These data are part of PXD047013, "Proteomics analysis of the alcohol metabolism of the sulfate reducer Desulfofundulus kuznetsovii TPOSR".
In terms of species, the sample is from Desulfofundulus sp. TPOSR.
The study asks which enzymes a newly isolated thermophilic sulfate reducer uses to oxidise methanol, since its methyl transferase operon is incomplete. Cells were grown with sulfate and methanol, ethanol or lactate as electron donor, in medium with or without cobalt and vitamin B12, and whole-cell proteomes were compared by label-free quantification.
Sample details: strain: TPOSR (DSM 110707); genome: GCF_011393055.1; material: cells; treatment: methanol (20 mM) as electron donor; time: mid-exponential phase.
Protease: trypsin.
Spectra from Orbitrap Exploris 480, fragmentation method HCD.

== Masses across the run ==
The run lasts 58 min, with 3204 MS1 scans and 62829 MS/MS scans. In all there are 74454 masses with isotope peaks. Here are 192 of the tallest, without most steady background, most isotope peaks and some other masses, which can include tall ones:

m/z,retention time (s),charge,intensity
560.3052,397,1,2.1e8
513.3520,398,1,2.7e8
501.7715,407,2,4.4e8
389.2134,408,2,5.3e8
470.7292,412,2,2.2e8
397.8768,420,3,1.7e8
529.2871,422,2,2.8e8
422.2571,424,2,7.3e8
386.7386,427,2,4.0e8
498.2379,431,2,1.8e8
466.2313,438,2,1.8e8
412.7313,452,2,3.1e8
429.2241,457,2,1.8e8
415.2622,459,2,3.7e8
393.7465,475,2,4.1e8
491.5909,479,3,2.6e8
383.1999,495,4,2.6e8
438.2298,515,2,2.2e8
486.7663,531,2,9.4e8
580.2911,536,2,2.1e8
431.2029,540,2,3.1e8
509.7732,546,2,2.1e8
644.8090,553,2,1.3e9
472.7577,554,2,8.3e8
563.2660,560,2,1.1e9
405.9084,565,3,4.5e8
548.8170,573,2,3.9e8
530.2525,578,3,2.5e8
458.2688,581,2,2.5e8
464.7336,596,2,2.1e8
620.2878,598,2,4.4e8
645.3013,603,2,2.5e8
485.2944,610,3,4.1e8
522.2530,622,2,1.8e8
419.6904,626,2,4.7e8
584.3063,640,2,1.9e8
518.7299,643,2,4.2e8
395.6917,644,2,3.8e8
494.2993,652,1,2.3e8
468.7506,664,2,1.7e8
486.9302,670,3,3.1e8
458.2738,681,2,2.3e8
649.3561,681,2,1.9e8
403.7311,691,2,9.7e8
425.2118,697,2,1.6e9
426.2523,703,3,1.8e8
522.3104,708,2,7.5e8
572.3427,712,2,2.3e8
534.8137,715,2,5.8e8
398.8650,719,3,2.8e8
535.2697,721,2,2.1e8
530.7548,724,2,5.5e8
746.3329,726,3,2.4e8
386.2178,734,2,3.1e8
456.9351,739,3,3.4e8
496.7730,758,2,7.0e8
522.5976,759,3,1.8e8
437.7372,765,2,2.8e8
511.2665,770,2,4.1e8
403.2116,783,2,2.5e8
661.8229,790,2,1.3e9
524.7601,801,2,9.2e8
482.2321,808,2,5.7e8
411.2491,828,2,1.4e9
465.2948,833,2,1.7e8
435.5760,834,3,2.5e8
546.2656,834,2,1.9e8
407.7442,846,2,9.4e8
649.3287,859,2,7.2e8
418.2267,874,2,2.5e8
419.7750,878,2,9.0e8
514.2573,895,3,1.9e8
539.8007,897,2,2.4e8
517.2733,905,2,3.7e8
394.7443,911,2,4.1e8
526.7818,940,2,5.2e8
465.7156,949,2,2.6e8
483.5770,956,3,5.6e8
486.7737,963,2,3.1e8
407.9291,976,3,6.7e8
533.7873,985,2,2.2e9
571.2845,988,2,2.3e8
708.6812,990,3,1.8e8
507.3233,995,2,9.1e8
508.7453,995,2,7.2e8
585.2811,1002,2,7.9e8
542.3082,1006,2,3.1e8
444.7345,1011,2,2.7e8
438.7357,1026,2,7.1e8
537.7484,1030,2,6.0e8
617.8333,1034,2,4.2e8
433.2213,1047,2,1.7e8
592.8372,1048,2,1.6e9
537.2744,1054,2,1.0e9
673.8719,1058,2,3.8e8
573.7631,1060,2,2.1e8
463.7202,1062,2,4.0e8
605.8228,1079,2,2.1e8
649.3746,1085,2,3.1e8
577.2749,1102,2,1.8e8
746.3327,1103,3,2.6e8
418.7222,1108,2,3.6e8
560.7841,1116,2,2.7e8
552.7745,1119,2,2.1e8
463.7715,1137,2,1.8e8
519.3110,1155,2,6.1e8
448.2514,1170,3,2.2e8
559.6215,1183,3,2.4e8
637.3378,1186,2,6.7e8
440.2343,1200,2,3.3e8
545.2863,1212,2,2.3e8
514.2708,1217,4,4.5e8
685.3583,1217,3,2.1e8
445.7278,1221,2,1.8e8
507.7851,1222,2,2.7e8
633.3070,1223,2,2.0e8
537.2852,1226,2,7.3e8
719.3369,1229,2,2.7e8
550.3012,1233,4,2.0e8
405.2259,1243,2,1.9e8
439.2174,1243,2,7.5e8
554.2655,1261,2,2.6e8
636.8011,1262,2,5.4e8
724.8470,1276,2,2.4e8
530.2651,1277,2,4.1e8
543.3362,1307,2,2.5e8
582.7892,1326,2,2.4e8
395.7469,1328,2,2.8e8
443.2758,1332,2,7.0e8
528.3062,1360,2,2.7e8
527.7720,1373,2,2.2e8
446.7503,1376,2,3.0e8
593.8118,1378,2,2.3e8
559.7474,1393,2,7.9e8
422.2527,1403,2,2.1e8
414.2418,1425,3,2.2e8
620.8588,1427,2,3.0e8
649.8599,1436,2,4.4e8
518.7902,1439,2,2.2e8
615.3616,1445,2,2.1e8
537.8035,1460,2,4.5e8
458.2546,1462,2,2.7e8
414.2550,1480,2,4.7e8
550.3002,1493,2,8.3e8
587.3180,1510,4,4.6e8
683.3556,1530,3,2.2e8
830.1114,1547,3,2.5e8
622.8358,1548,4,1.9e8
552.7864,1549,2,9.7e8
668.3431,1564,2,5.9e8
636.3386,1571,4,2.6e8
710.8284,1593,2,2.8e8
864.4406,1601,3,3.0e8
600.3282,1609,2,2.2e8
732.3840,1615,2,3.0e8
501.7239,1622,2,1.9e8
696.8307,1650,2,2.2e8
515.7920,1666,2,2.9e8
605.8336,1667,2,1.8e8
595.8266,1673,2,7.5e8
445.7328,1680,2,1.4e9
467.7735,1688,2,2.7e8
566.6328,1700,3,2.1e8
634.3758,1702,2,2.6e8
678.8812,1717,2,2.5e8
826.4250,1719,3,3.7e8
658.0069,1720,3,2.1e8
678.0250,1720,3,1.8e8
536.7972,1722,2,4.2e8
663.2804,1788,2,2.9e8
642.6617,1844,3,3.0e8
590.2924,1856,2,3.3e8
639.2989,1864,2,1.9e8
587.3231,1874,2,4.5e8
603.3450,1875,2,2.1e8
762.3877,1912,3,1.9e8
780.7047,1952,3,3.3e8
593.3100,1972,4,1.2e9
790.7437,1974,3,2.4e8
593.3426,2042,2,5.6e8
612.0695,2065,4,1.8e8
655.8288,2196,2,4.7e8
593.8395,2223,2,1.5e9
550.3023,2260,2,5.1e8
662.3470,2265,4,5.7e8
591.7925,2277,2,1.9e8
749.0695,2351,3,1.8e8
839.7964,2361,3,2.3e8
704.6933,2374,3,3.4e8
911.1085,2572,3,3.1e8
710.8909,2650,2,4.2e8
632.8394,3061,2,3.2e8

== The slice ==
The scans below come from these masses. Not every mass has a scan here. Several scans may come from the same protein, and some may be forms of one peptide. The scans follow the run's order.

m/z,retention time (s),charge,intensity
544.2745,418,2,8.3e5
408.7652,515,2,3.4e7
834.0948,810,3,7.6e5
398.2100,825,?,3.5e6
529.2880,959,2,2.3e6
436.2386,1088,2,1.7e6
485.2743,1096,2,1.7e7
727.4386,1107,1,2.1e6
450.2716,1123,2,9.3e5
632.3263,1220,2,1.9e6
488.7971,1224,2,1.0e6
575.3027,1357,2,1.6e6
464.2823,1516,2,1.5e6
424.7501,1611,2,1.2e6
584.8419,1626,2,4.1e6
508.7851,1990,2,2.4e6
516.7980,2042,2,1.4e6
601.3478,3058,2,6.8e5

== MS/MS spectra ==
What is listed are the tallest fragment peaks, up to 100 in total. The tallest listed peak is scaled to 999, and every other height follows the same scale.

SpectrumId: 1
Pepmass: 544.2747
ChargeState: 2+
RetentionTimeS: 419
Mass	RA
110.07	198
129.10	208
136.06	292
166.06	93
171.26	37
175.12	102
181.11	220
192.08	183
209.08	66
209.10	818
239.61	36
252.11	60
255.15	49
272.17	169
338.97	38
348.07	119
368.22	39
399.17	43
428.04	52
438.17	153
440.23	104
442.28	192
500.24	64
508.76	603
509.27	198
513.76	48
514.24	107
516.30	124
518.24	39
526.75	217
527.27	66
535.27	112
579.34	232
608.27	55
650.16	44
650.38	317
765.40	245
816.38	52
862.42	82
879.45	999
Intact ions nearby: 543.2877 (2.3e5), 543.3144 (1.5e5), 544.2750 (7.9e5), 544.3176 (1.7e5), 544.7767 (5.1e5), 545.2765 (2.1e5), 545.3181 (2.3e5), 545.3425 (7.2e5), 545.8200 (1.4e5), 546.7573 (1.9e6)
Match: AHNDAHGLPR
Confidence in the match: very high
Protein: HD/PDEase domain-containing protein (SAMN02745219_00602, A0A1M6C5E8, Desulfofundulus thermosubterraneus)
Peak identities: 110.07 -> Imm-H, 175.12 -> y1, 181.11 -> a2, 209.10 -> b2, 252.11 -> int(HN), 255.15 -> y2-17, 272.17 -> y2, 368.22 -> y3-17, 438.17 -> b4, 440.23 -> y8^2, 442.28 -> y4, 500.24 -> y9-17^2, 508.76 -> y9^2, 535.27 -> p-18^2, 579.34 -> y5, 650.38 -> y6, 765.40 -> y7, 816.38 -> b8, 862.42 -> y8-17, 879.45 -> y8

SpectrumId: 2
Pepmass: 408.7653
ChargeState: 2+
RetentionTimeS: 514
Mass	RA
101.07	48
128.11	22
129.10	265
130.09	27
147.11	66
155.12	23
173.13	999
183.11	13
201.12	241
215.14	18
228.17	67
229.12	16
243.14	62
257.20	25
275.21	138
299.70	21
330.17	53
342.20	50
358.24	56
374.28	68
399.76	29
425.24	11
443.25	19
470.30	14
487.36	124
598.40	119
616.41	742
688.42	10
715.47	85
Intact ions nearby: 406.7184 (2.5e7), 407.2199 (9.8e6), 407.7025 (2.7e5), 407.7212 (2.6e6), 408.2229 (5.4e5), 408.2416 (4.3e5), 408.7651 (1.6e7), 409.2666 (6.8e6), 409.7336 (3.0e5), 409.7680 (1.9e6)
Match: TVELVKK
Confidence in the match: very high
Protein: Ribosome-recycling factor (frr, A0A1M6B384, Desulfofundulus thermosubterraneus)
Peak identities: 129.10 -> y1-18, 130.09 -> y1-17, 147.11 -> y1, 173.13 -> a2, 183.11 -> b2-18, 201.12 -> b2, 215.14 -> int(EL-28), 228.17 -> int(VK), 229.12 -> int(VE), 243.14 -> int(EL), 257.20 -> y2-18, 275.21 -> y2, 299.70 -> y5-18^2, 330.17 -> b3, 342.20 -> int(VEL), 358.24 -> y6^2, 374.28 -> y3, 399.76 -> p-18^2, 425.24 -> b4-18, 443.25 -> b4, 470.30 -> int(ELVK), 487.36 -> y4, 598.40 -> y5-18, 616.41 -> y5, 715.47 -> y6

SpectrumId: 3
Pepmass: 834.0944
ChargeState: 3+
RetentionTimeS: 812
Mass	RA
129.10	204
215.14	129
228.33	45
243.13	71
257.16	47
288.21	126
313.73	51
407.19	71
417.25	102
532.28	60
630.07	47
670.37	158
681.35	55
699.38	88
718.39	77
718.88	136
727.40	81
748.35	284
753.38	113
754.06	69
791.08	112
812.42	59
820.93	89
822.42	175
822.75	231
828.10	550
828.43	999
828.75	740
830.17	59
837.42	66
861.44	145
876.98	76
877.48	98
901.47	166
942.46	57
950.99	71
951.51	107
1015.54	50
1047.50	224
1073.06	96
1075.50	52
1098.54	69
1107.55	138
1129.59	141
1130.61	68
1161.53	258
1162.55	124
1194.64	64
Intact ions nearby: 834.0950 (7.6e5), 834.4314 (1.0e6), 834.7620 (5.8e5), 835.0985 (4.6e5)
Match: ELNDKVKQQQKNGEISEDELR
Confidence in the match: very high
Protein: Ribosome-recycling factor (frr, A0A1M6B384, Desulfofundulus thermosubterraneus)
Peak identities: 215.14 -> a2, 243.13 -> b2, 257.16 -> int(KQ), 288.21 -> y2, 417.25 -> y3, 532.28 -> y4, 670.37 -> b11^2, 681.35 -> b6-18, 699.38 -> b6, 718.39 -> b12-18^2, 718.88 -> b12-17^2, 727.40 -> b12^2, 748.35 -> y6, 791.08 -> y20^3, 828.10 -> p-18^3, 828.43 -> p-17^3, 837.42 -> y14^2, 861.44 -> y7, 876.98 -> b15^2, 877.48 -> b15^2 M+1, 901.47 -> y15^2, 942.46 -> y16-17^2, 950.99 -> y16^2, 1047.50 -> y9, 1098.54 -> b19-17^2, 1129.59 -> y19^2, 1161.53 -> y10, 1194.64 -> b10-17

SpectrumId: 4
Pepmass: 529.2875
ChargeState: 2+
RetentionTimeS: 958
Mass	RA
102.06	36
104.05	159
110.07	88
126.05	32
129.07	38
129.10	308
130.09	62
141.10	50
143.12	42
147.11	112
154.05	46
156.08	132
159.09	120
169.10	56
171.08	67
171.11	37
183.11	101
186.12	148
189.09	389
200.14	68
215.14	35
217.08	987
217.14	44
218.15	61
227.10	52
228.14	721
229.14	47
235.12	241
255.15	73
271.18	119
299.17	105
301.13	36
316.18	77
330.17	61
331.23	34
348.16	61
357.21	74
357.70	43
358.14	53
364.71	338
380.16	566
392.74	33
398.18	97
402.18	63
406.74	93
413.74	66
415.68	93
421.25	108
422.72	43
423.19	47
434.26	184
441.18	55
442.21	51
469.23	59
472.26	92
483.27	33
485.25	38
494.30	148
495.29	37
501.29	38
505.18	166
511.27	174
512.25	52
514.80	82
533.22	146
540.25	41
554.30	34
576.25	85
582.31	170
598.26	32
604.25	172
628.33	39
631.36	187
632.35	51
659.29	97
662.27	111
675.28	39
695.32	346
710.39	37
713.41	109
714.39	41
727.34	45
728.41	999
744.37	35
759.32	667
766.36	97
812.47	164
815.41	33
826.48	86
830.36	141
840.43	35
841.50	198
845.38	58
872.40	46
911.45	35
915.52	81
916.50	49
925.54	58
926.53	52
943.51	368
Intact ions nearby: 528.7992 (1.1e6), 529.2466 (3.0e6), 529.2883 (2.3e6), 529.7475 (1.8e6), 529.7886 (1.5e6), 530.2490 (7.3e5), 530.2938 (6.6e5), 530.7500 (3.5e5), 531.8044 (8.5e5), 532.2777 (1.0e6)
Match: SELPHYLAK
Confidence in the match: high
Protein: 2-oxoglutarate ferredoxin oxidoreductase subunit alpha (SAMN02745219_02230, A0A1M6I7F4, Desulfofundulus thermosubterraneus)
Peak identities: 102.06 -> Imm-E, 110.07 -> Imm-H, 129.10 -> y1-18, 130.09 -> y1-17, 147.11 -> y1, 189.09 -> a2, 200.14 -> y2-18, 217.08 -> b2, 218.15 -> y2, 316.18 -> y5^2, 330.17 -> b3, 331.23 -> y3, 364.71 -> y6^2, 398.18 -> int(PHY), 421.25 -> y7^2, 494.30 -> y4, 511.27 -> int(LPHY), 582.31 -> int(PHYLA), 631.36 -> y5, 728.41 -> y6, 840.43 -> b7, 841.50 -> y7

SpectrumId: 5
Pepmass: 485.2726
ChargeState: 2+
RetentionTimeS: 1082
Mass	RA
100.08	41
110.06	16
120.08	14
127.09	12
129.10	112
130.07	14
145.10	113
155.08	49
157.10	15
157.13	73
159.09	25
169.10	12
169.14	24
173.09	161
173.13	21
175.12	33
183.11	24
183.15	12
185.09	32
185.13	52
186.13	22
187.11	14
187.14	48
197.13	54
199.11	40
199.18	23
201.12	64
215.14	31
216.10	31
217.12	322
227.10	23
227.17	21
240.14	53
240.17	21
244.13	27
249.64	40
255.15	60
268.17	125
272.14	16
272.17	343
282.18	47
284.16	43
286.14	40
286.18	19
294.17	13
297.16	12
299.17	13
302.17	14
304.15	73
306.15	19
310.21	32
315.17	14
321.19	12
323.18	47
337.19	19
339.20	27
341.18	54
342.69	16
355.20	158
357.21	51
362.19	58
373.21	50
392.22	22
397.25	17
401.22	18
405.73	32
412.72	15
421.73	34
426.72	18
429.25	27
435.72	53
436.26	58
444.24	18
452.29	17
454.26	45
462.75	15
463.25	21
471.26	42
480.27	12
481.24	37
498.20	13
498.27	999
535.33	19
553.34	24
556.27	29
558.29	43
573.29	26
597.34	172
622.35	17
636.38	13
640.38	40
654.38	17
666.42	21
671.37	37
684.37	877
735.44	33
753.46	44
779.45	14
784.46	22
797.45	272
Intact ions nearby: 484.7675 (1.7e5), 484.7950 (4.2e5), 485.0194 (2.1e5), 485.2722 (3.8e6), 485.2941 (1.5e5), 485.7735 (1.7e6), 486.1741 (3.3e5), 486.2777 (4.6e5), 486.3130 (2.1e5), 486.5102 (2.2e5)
Match: ATISVPEPR
Confidence in the match: very high
Protein: Ribosome-recycling factor (frr, A0A1M6B384, Desulfofundulus thermosubterraneus)
Peak identities: 145.10 -> a2, 155.08 -> b2-18, 169.10 -> int(SV-18), 169.14 -> int(VP-28), 173.09 -> b2, 173.13 -> int(IS-28), 175.12 -> y1, 183.11 -> int(IS-18), 187.11 -> int(SV), 187.14 -> int(TI-28), 197.13 -> int(VP), 199.11 -> int(PE-28), 201.12 -> int(IS), 215.14 -> int(TI), 227.10 -> int(PE), 249.64 -> y4^2, 255.15 -> y2-17, 268.17 -> b3-18, 272.17 -> y2, 284.16 -> int(SVP), 286.18 -> b3, 299.17 -> y5^2, 302.17 -> int(TIS), 342.69 -> y6^2, 355.20 -> b4-18, 373.21 -> b4, 401.22 -> y3, 454.26 -> b5-18, 481.24 -> y4-17, 498.27 -> y4, 597.34 -> y5, 684.37 -> y6, 779.45 -> y7-18, 797.45 -> y7

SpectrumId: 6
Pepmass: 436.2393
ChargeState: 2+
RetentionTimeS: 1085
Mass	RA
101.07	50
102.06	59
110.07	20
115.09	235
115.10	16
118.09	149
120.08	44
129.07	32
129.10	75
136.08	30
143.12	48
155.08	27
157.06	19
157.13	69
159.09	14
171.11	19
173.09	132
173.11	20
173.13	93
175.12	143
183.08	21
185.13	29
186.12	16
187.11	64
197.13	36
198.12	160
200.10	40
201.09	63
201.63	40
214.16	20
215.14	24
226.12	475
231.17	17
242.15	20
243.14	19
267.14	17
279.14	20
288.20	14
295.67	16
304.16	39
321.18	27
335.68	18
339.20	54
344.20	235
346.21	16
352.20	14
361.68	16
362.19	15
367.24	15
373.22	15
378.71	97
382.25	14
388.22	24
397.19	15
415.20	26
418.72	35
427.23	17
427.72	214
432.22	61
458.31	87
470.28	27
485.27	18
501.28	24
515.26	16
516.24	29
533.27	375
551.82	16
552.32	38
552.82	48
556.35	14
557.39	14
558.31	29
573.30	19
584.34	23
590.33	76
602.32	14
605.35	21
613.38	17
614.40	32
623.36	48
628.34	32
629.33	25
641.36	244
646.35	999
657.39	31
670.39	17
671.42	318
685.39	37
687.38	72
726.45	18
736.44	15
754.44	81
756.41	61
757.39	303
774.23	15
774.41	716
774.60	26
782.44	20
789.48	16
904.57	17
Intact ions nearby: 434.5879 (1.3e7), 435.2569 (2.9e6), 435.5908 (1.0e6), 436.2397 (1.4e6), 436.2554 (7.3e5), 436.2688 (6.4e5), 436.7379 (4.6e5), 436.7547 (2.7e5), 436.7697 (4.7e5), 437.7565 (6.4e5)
Match: PQLTQER
Confidence in the match: very high
Protein: Ribosome-recycling factor (frr, A0A1M6B384, Desulfofundulus thermosubterraneus)
Peak identities: 101.07 -> Imm-Q, 102.06 -> Imm-E, 175.12 -> y1, 197.13 -> int(LT-18), 198.12 -> a2, 214.16 -> int(QL-28), 215.14 -> int(LT), 226.12 -> b2, 242.15 -> int(QL), 267.14 -> y4^2, 304.16 -> y2, 339.20 -> b3, 378.71 -> y6-18^2, 415.20 -> y3-17, 427.23 -> p-18^2, 427.72 -> p-17^2, 432.22 -> y3, 515.26 -> y4-18, 516.24 -> y4-17, 533.27 -> y4, 628.34 -> y5-18, 629.33 -> y5-17, 646.35 -> y5, 756.41 -> y6-18, 757.39 -> y6-17, 774.41 -> y6

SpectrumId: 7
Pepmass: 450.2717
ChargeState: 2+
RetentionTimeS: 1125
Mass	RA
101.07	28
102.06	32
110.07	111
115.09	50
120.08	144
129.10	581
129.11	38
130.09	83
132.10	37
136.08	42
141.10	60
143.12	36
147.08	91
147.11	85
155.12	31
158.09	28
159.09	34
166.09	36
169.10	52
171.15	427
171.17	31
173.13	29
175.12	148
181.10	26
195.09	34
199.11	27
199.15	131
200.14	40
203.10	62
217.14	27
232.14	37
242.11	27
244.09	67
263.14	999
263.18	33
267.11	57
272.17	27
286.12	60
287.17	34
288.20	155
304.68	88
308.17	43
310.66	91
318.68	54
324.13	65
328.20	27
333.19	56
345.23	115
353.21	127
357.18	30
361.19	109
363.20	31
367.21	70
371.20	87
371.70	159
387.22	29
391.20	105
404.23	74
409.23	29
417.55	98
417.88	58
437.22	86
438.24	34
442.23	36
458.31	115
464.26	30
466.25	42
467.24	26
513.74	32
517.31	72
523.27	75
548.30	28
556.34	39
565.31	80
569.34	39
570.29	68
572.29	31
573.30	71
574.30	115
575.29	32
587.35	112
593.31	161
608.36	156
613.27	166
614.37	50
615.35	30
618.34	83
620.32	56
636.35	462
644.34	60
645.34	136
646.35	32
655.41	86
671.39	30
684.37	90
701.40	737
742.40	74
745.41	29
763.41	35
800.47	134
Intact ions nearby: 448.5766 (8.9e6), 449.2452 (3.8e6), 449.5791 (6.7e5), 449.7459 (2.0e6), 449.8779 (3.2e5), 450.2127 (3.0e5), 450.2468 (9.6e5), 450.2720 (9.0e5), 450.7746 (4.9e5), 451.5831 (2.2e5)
Match: VVNEILGR
Confidence in the match: very high
Protein: DUF7744 domain-containing protein (SAMN02745219_00714, A0A1M6CPV5, Desulfofundulus thermosubterraneus)
Peak identities: 102.06 -> Imm-E, 129.11 -> Imm-R, 158.09 -> y1-17, 171.15 -> a2, 175.12 -> y1, 199.15 -> b2, 232.14 -> y2, 328.20 -> y3-17, 345.23 -> y3, 442.23 -> b4, 458.31 -> y4, 569.34 -> y5-18, 587.35 -> y5, 684.37 -> y6-17, 701.40 -> y6, 800.47 -> y7

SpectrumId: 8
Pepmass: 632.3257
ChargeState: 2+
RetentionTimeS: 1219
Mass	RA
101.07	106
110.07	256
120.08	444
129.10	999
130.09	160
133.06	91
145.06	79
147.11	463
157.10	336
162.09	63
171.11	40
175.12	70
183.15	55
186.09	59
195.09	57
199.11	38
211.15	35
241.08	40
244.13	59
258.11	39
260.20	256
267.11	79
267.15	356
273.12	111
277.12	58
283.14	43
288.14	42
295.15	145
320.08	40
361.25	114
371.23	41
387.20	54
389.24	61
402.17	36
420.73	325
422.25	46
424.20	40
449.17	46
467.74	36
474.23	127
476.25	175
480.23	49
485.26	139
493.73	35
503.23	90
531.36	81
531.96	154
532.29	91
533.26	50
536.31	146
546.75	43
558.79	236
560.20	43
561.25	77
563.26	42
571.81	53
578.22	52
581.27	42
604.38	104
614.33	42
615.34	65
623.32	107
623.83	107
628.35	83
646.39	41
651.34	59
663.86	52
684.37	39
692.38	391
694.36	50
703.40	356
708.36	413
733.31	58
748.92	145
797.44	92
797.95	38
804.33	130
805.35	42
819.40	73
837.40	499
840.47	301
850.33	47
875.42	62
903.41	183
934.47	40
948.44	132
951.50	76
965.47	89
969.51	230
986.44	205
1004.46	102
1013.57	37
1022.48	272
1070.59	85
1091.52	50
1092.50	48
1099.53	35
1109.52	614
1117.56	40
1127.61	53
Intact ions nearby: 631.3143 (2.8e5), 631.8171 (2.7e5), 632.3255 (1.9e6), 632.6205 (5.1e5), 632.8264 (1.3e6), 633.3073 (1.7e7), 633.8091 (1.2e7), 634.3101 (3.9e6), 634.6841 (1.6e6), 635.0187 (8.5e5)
Match: FFEHGDAVTLK
Confidence in the match: very high
Protein: DUF7744 domain-containing protein (SAMN02745219_00714, A0A1M6CPV5, Desulfofundulus thermosubterraneus)
Peak identities: 110.07 -> Imm-H, 120.08 -> Imm-F, 129.10 -> y1-18, 130.09 -> y1-17, 147.11 -> y1, 260.20 -> y2, 267.15 -> a2, 295.15 -> b2, 361.25 -> y3, 420.73 -> y8^2, 424.20 -> b3, 476.25 -> y9-18^2, 485.26 -> y9^2, 493.73 -> b9-18^2, 531.36 -> y5, 533.26 -> a4, 558.79 -> y10^2, 561.25 -> b4, 623.32 -> p-18^2, 623.83 -> p-18^2 M+1, 646.39 -> y6, 703.40 -> y7, 733.31 -> b6, 804.33 -> b7, 840.47 -> y8, 903.41 -> b8, 951.50 -> y9-18, 969.51 -> y9, 986.44 -> b9-18, 1004.46 -> b9, 1099.53 -> b10-18

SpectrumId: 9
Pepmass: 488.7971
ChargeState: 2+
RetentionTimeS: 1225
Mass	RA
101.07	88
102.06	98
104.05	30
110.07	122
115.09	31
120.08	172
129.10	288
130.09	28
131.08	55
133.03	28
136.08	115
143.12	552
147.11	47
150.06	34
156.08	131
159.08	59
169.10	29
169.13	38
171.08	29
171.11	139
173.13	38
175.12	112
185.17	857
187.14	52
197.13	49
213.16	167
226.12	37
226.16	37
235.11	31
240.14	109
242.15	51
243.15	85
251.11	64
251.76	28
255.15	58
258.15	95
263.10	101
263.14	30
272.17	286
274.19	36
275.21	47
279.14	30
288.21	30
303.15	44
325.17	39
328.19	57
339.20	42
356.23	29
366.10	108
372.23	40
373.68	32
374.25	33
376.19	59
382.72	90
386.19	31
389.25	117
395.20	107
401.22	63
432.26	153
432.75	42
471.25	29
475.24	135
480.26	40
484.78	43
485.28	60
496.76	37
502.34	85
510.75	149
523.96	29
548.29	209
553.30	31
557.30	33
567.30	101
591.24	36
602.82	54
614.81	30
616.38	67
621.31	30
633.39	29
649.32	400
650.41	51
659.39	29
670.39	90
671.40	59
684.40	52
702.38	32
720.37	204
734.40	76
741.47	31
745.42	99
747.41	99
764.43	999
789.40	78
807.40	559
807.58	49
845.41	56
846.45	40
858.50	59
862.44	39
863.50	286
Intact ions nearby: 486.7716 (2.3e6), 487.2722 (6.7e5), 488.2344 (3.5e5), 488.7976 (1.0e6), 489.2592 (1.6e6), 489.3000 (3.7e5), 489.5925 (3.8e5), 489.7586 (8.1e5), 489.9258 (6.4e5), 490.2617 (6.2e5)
Match: LVDFLNKK
Confidence in the match: very high
Protein: DUF7744 domain-containing protein (SAMN02745219_00714, A0A1M6CPV5, Desulfofundulus thermosubterraneus)
Peak identities: 120.08 -> Imm-F, 129.10 -> y1-18, 130.09 -> y1-17, 147.11 -> y1, 185.17 -> a2, 213.16 -> b2, 275.21 -> y2, 328.19 -> b3, 356.23 -> int(LNK), 372.23 -> y3-17, 376.19 -> int(DFL), 382.72 -> y6^2, 389.25 -> y3, 432.26 -> y7^2, 502.34 -> y4, 702.38 -> b6, 747.41 -> y6-17, 764.43 -> y6, 863.50 -> y7

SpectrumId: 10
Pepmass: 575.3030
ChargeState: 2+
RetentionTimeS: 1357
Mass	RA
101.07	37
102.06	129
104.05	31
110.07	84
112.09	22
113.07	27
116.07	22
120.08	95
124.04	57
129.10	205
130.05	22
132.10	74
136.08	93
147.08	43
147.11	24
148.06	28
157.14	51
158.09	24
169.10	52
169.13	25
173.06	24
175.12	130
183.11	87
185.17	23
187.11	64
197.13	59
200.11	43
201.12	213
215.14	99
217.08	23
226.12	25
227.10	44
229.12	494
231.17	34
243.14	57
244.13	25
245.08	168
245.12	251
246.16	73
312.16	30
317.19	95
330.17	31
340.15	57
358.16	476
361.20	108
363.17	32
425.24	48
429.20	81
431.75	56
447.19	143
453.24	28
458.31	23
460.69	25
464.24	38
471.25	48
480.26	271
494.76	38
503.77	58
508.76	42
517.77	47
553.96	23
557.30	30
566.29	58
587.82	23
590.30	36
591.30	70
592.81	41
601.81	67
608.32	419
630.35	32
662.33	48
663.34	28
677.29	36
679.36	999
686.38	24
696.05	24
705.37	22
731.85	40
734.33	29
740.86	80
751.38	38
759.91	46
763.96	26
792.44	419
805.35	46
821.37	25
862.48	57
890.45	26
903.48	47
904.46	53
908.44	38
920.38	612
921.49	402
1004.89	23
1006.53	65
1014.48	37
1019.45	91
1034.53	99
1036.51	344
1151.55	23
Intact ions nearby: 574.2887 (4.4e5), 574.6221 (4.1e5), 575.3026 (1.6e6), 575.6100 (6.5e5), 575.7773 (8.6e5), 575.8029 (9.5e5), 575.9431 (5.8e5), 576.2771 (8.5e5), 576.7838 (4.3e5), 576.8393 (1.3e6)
Match: LDELAQYAAR
Confidence in the match: very high
Protein: DUF7744 domain-containing protein (SAMN02745219_00714, A0A1M6CPV5, Desulfofundulus thermosubterraneus)
Peak identities: 101.07 -> Imm-Q, 102.06 -> Imm-E, 112.09 -> Imm-R-17, 136.08 -> Imm-Y, 158.09 -> y1-17, 175.12 -> y1, 200.11 -> int(AQ), 201.12 -> a2, 215.14 -> int(EL-28), 217.08 -> int(DE-28), 229.12 -> b2, 243.14 -> int(EL), 245.08 -> int(DE), 246.16 -> y2, 317.19 -> y3, 330.17 -> a3, 340.15 -> b3-18, 358.16 -> b3, 363.17 -> int(AQY), 429.20 -> int(DELA), 453.24 -> b4-18, 471.25 -> b4, 480.26 -> y4, 566.29 -> p-18^2, 591.30 -> y5-17, 608.32 -> y5, 662.33 -> y6-17, 679.36 -> y6, 792.44 -> y7, 903.48 -> y8-18, 904.46 -> y8-17, 921.49 -> y8, 1036.51 -> y9

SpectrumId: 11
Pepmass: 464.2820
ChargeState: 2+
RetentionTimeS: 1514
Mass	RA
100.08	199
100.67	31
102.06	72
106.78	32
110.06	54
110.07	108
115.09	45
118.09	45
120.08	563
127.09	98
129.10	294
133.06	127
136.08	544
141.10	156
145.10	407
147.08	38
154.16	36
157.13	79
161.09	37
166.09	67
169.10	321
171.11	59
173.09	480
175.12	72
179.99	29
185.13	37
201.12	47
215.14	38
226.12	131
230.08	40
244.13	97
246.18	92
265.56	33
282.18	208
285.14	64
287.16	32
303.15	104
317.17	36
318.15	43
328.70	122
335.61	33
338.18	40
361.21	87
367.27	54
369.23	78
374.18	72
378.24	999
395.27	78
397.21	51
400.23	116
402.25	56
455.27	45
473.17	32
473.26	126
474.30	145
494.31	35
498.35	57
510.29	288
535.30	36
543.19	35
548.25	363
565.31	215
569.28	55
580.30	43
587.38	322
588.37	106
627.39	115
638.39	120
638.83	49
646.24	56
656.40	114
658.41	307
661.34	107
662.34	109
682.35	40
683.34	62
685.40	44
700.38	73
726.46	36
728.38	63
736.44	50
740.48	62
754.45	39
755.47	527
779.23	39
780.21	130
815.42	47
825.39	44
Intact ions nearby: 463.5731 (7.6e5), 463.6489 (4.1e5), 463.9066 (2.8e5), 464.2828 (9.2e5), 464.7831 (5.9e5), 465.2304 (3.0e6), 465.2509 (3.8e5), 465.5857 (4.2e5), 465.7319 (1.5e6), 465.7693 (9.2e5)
Match: ATPALLDKV
Confidence in the match: very high
Protein: Ribosome-recycling factor (frr, A0A1M6B384, Desulfofundulus thermosubterraneus)
Peak identities: 100.08 -> y1-18, 118.09 -> y1, 145.10 -> a2, 173.09 -> b2, 246.18 -> y2, 282.18 -> int(PAL), 361.21 -> y3, 369.23 -> y7-18^2, 378.24 -> y7^2, 395.27 -> int(PALL), 455.27 -> p-18^2, 474.30 -> y4, 510.29 -> int(PALLD), 587.38 -> y5, 638.39 -> int(PALLDK), 658.41 -> y6, 755.47 -> y7

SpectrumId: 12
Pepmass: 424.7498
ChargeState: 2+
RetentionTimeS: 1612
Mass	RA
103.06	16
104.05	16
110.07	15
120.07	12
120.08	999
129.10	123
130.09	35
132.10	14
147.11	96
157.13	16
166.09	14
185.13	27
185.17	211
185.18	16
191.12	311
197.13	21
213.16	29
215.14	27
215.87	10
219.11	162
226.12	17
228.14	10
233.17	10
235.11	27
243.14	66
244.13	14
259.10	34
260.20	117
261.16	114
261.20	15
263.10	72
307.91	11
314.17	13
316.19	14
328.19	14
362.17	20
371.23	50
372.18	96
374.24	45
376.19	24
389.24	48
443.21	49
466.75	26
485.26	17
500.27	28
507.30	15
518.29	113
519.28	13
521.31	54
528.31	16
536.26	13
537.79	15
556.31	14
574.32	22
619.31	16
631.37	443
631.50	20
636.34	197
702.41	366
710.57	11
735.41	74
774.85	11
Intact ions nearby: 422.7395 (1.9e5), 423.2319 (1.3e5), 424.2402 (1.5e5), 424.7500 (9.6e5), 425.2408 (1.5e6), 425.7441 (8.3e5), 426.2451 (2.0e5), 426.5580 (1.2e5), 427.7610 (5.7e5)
Against scan 9, this peptide measures about 128.09 Da lighter. Shared peaks include that scan's b2, b3 and y1. Shifted by that mass: that scan's y3 to 261.16 (y2 here), y4 to 374.24 (y3 here), y6 to 636.34 (y5 here), y7 to 735.41 (y6 here).
Match: LVDFLNK
Confidence in the match: very high
Protein: DUF7744 domain-containing protein (SAMN02745219_00714, A0A1M6CPV5, Desulfofundulus thermosubterraneus)
Peak identities: 120.08 -> Imm-F, 129.10 -> y1-18, 130.09 -> y1-17, 147.11 -> y1, 185.17 -> a2, 213.16 -> b2, 228.14 -> int(LN), 235.11 -> int(DF-28), 244.13 -> y2-17, 261.16 -> y2, 263.10 -> int(DF), 328.19 -> b3, 362.17 -> int(VDF), 374.24 -> y3, 376.19 -> int(DFL), 521.31 -> y4, 619.31 -> y5-17, 636.34 -> y5, 735.41 -> y6

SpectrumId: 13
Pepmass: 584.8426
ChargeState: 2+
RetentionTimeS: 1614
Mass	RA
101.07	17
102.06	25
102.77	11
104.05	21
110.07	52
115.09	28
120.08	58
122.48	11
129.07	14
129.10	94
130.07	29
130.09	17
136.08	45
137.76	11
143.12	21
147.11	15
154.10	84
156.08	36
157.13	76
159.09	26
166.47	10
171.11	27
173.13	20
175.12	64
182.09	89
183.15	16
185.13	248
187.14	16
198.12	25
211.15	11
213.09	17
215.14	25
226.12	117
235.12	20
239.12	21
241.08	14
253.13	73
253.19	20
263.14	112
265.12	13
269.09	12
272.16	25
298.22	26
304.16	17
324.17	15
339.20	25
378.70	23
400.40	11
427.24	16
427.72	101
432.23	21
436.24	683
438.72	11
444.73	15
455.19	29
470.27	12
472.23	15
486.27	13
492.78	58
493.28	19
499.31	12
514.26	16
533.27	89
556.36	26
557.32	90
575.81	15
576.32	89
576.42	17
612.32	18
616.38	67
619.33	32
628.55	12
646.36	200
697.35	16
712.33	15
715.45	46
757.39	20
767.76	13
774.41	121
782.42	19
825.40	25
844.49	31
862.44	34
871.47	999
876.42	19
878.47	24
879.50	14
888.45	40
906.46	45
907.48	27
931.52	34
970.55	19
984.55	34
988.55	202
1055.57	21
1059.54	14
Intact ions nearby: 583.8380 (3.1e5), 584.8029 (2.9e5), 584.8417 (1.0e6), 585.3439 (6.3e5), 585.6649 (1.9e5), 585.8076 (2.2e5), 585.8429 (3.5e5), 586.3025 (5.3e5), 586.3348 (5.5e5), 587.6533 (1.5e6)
Relative to scan 6, this peptide measures about 297.21 Da heavier. Recurring here: that scan's y1, y2, y3, y4, y5 and y6.
Match: LAIPQLTQER
Confidence in the match: very high
Protein: Ribosome-recycling factor (frr, A0A1M6B384, Desulfofundulus thermosubterraneus)
Peak identities: 101.07 -> Imm-Q, 102.06 -> Imm-E, 157.13 -> a2, 175.12 -> y1, 183.15 -> int(IP-28), 185.13 -> b2, 187.14 -> int(LT-28), 198.12 -> int(PQ-28), 211.15 -> int(IP), 215.14 -> int(LT), 226.12 -> int(PQ), 298.22 -> b3, 304.16 -> y2, 339.20 -> int(IPQ), 378.70 -> y6-18^2, 427.24 -> y7-18^2, 427.72 -> y7-17^2, 432.23 -> y3, 436.24 -> y7^2, 492.78 -> y8^2, 533.27 -> y4, 576.32 -> p-17^2, 646.36 -> y5, 697.35 -> int(PQLTQE), 757.39 -> y6-17, 774.41 -> y6, 871.47 -> y7, 984.55 -> y8, 1055.57 -> y9

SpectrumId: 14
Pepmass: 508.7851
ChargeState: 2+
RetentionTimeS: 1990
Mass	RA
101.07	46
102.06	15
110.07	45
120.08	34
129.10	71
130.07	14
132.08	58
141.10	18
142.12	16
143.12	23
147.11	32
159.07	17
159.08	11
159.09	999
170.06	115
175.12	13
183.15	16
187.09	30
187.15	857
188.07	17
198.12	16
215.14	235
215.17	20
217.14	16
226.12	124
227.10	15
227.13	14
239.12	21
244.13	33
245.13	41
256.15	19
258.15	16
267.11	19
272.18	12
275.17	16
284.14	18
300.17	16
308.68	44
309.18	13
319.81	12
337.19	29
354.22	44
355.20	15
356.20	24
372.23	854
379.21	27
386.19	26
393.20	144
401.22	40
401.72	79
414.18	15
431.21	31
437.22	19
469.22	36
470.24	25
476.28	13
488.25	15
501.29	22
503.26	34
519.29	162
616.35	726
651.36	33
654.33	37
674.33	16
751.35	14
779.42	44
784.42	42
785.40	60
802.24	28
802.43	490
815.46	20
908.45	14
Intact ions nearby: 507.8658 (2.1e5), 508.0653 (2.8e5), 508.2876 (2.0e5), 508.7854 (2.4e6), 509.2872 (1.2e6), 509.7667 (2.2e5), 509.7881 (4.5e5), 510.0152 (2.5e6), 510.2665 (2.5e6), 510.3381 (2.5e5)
Match: TLWPFPQK
Confidence in the match: very high
Protein: 2-oxoglutarate ferredoxin oxidoreductase subunit alpha (SAMN02745219_02230, A0A1M6I7F4, Desulfofundulus thermosubterraneus)
Peak identities: 101.07 -> Imm-Q, 120.08 -> Imm-F, 129.10 -> y1-18, 147.11 -> y1, 159.09 -> Imm-W, 187.15 -> a2, 198.12 -> int(PQ-28), 215.14 -> b2, 217.14 -> int(PF-28), 226.12 -> int(PQ), 245.13 -> int(PF), 256.15 -> int(WP-28), 258.15 -> y2-17, 272.18 -> int(LW-28), 275.17 -> y2, 284.14 -> int(WP), 300.17 -> int(LW), 308.68 -> y5^2, 354.22 -> y3-18, 355.20 -> y3-17, 372.23 -> y3, 393.20 -> y6-17^2, 401.22 -> b3, 401.72 -> y6^2, 431.21 -> int(WPF), 470.24 -> int(PFPQ), 501.29 -> y4-18, 519.29 -> y4, 616.35 -> y5, 785.40 -> y6-17, 802.43 -> y6

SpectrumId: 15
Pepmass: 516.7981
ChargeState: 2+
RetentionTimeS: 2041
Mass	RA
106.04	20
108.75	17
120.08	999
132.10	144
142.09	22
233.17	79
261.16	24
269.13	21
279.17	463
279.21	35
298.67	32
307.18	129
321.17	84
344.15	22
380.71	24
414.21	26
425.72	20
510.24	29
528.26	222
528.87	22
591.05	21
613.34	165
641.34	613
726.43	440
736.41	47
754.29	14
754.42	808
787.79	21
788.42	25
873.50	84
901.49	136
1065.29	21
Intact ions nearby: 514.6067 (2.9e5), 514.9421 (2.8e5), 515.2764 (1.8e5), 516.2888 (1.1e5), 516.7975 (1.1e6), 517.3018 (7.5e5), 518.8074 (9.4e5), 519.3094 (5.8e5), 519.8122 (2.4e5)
Match: ERQNLIFL
Confidence in the match: very high
Protein: DUF7744 domain-containing protein (SAMN02745219_00714, A0A1M6CPV5, Desulfofundulus thermosubterraneus)
Peak identities: 120.08 -> Imm-F, 132.10 -> y1, 261.16 -> y2-18, 279.17 -> y2, 321.17 -> b5^2, 414.21 -> b3, 510.24 -> b4-18, 528.26 -> b4, 613.34 -> a5, 641.34 -> b5, 726.43 -> a6, 736.41 -> b6-18, 754.42 -> b6, 873.50 -> a7, 901.49 -> b7

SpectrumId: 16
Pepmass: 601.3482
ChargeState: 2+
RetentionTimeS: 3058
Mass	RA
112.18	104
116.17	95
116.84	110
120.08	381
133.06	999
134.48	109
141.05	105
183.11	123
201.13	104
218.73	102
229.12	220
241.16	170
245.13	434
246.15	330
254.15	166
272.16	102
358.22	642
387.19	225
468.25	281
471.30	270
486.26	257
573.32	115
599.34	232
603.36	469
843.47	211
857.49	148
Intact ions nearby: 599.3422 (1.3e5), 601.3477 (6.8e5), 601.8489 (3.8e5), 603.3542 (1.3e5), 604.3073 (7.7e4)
Match: LSAIDVPFLLN
Confidence in the match: very high
Protein: HD/PDEase domain-containing protein (SAMN02745219_00602, A0A1M6C5E8, Desulfofundulus thermosubterraneus)
Peak identities: 120.08 -> Imm-F, 133.06 -> y1, 183.11 -> b2-18, 201.13 -> b2, 229.12 -> y2-17, 245.13 -> int(PF), 246.15 -> y2, 254.15 -> b3-18, 272.16 -> b3, 358.22 -> int(PFL), 387.19 -> int(SAID), 471.30 -> int(PFLL), 599.34 -> b6, 603.36 -> y5, 843.47 -> b8

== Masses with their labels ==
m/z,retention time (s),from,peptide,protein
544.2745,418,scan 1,AHNDAHGLPR,HD/PDEase domain-containing protein (A0A1M6C5E8)
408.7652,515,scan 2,TVELVKK,frr
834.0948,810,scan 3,ELNDKVKQQQKNGEISEDELR,frr
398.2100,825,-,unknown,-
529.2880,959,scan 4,SELPHYLAK,2-oxoglutarate ferredoxin oxidoreductase subunit alpha (A0A1M6I7F4)
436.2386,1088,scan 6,PQLTQER,frr
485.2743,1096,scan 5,ATISVPEPR,frr
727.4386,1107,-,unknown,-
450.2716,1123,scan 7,VVNEILGR,DUF7744 domain-containing protein (A0A1M6CPV5)
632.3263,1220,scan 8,FFEHGDAVTLK,DUF7744 domain-containing protein (A0A1M6CPV5)
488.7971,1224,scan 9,LVDFLNKK,DUF7744 domain-containing protein (A0A1M6CPV5)
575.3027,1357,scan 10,LDELAQYAAR,DUF7744 domain-containing protein (A0A1M6CPV5)
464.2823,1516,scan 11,ATPALLDKV,frr
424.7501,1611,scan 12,LVDFLNK,DUF7744 domain-containing protein (A0A1M6CPV5)
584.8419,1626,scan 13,LAIPQLTQER,frr
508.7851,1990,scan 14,TLWPFPQK,2-oxoglutarate ferredoxin oxidoreductase subunit alpha (A0A1M6I7F4)
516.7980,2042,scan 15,ERQNLIFL,DUF7744 domain-containing protein (A0A1M6CPV5)
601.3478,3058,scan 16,LSAIDVPFLLN,HD/PDEase domain-containing protein (A0A1M6C5E8)

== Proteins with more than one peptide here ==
- Scans 1 and 16: 2 peptides of HD/PDEase domain-containing protein (SAMN02745219_00602, A0A1M6C5E8, Desulfofundulus thermosubterraneus). These scans cover residues 88-97 and 127-137 of its 183 residues.
- Scans 2, 3, 5, 6, 11 and 13: 6 peptides of Ribosome-recycling factor (frr, A0A1M6B384, Desulfofundulus thermosubterraneus). These scans cover residues 17-23, 33-41, 56-64, 101-110 and 135-155 of its 186 residues.
- Scans 4 and 14: 2 peptides of 2-oxoglutarate ferredoxin oxidoreductase subunit alpha (SAMN02745219_02230, A0A1M6I7F4, Desulfofundulus thermosubterraneus). These scans cover residues 33-41 and 281-288 of its 353 residues.
- Scans 7, 8, 9, 10, 12 and 15: 6 peptides of DUF7744 domain-containing protein (SAMN02745219_00714, A0A1M6CPV5, Desulfofundulus thermosubterraneus). These scans cover residues 200-209, 363-370, 416-423, 624-631 and 772-782 of its 1073 residues.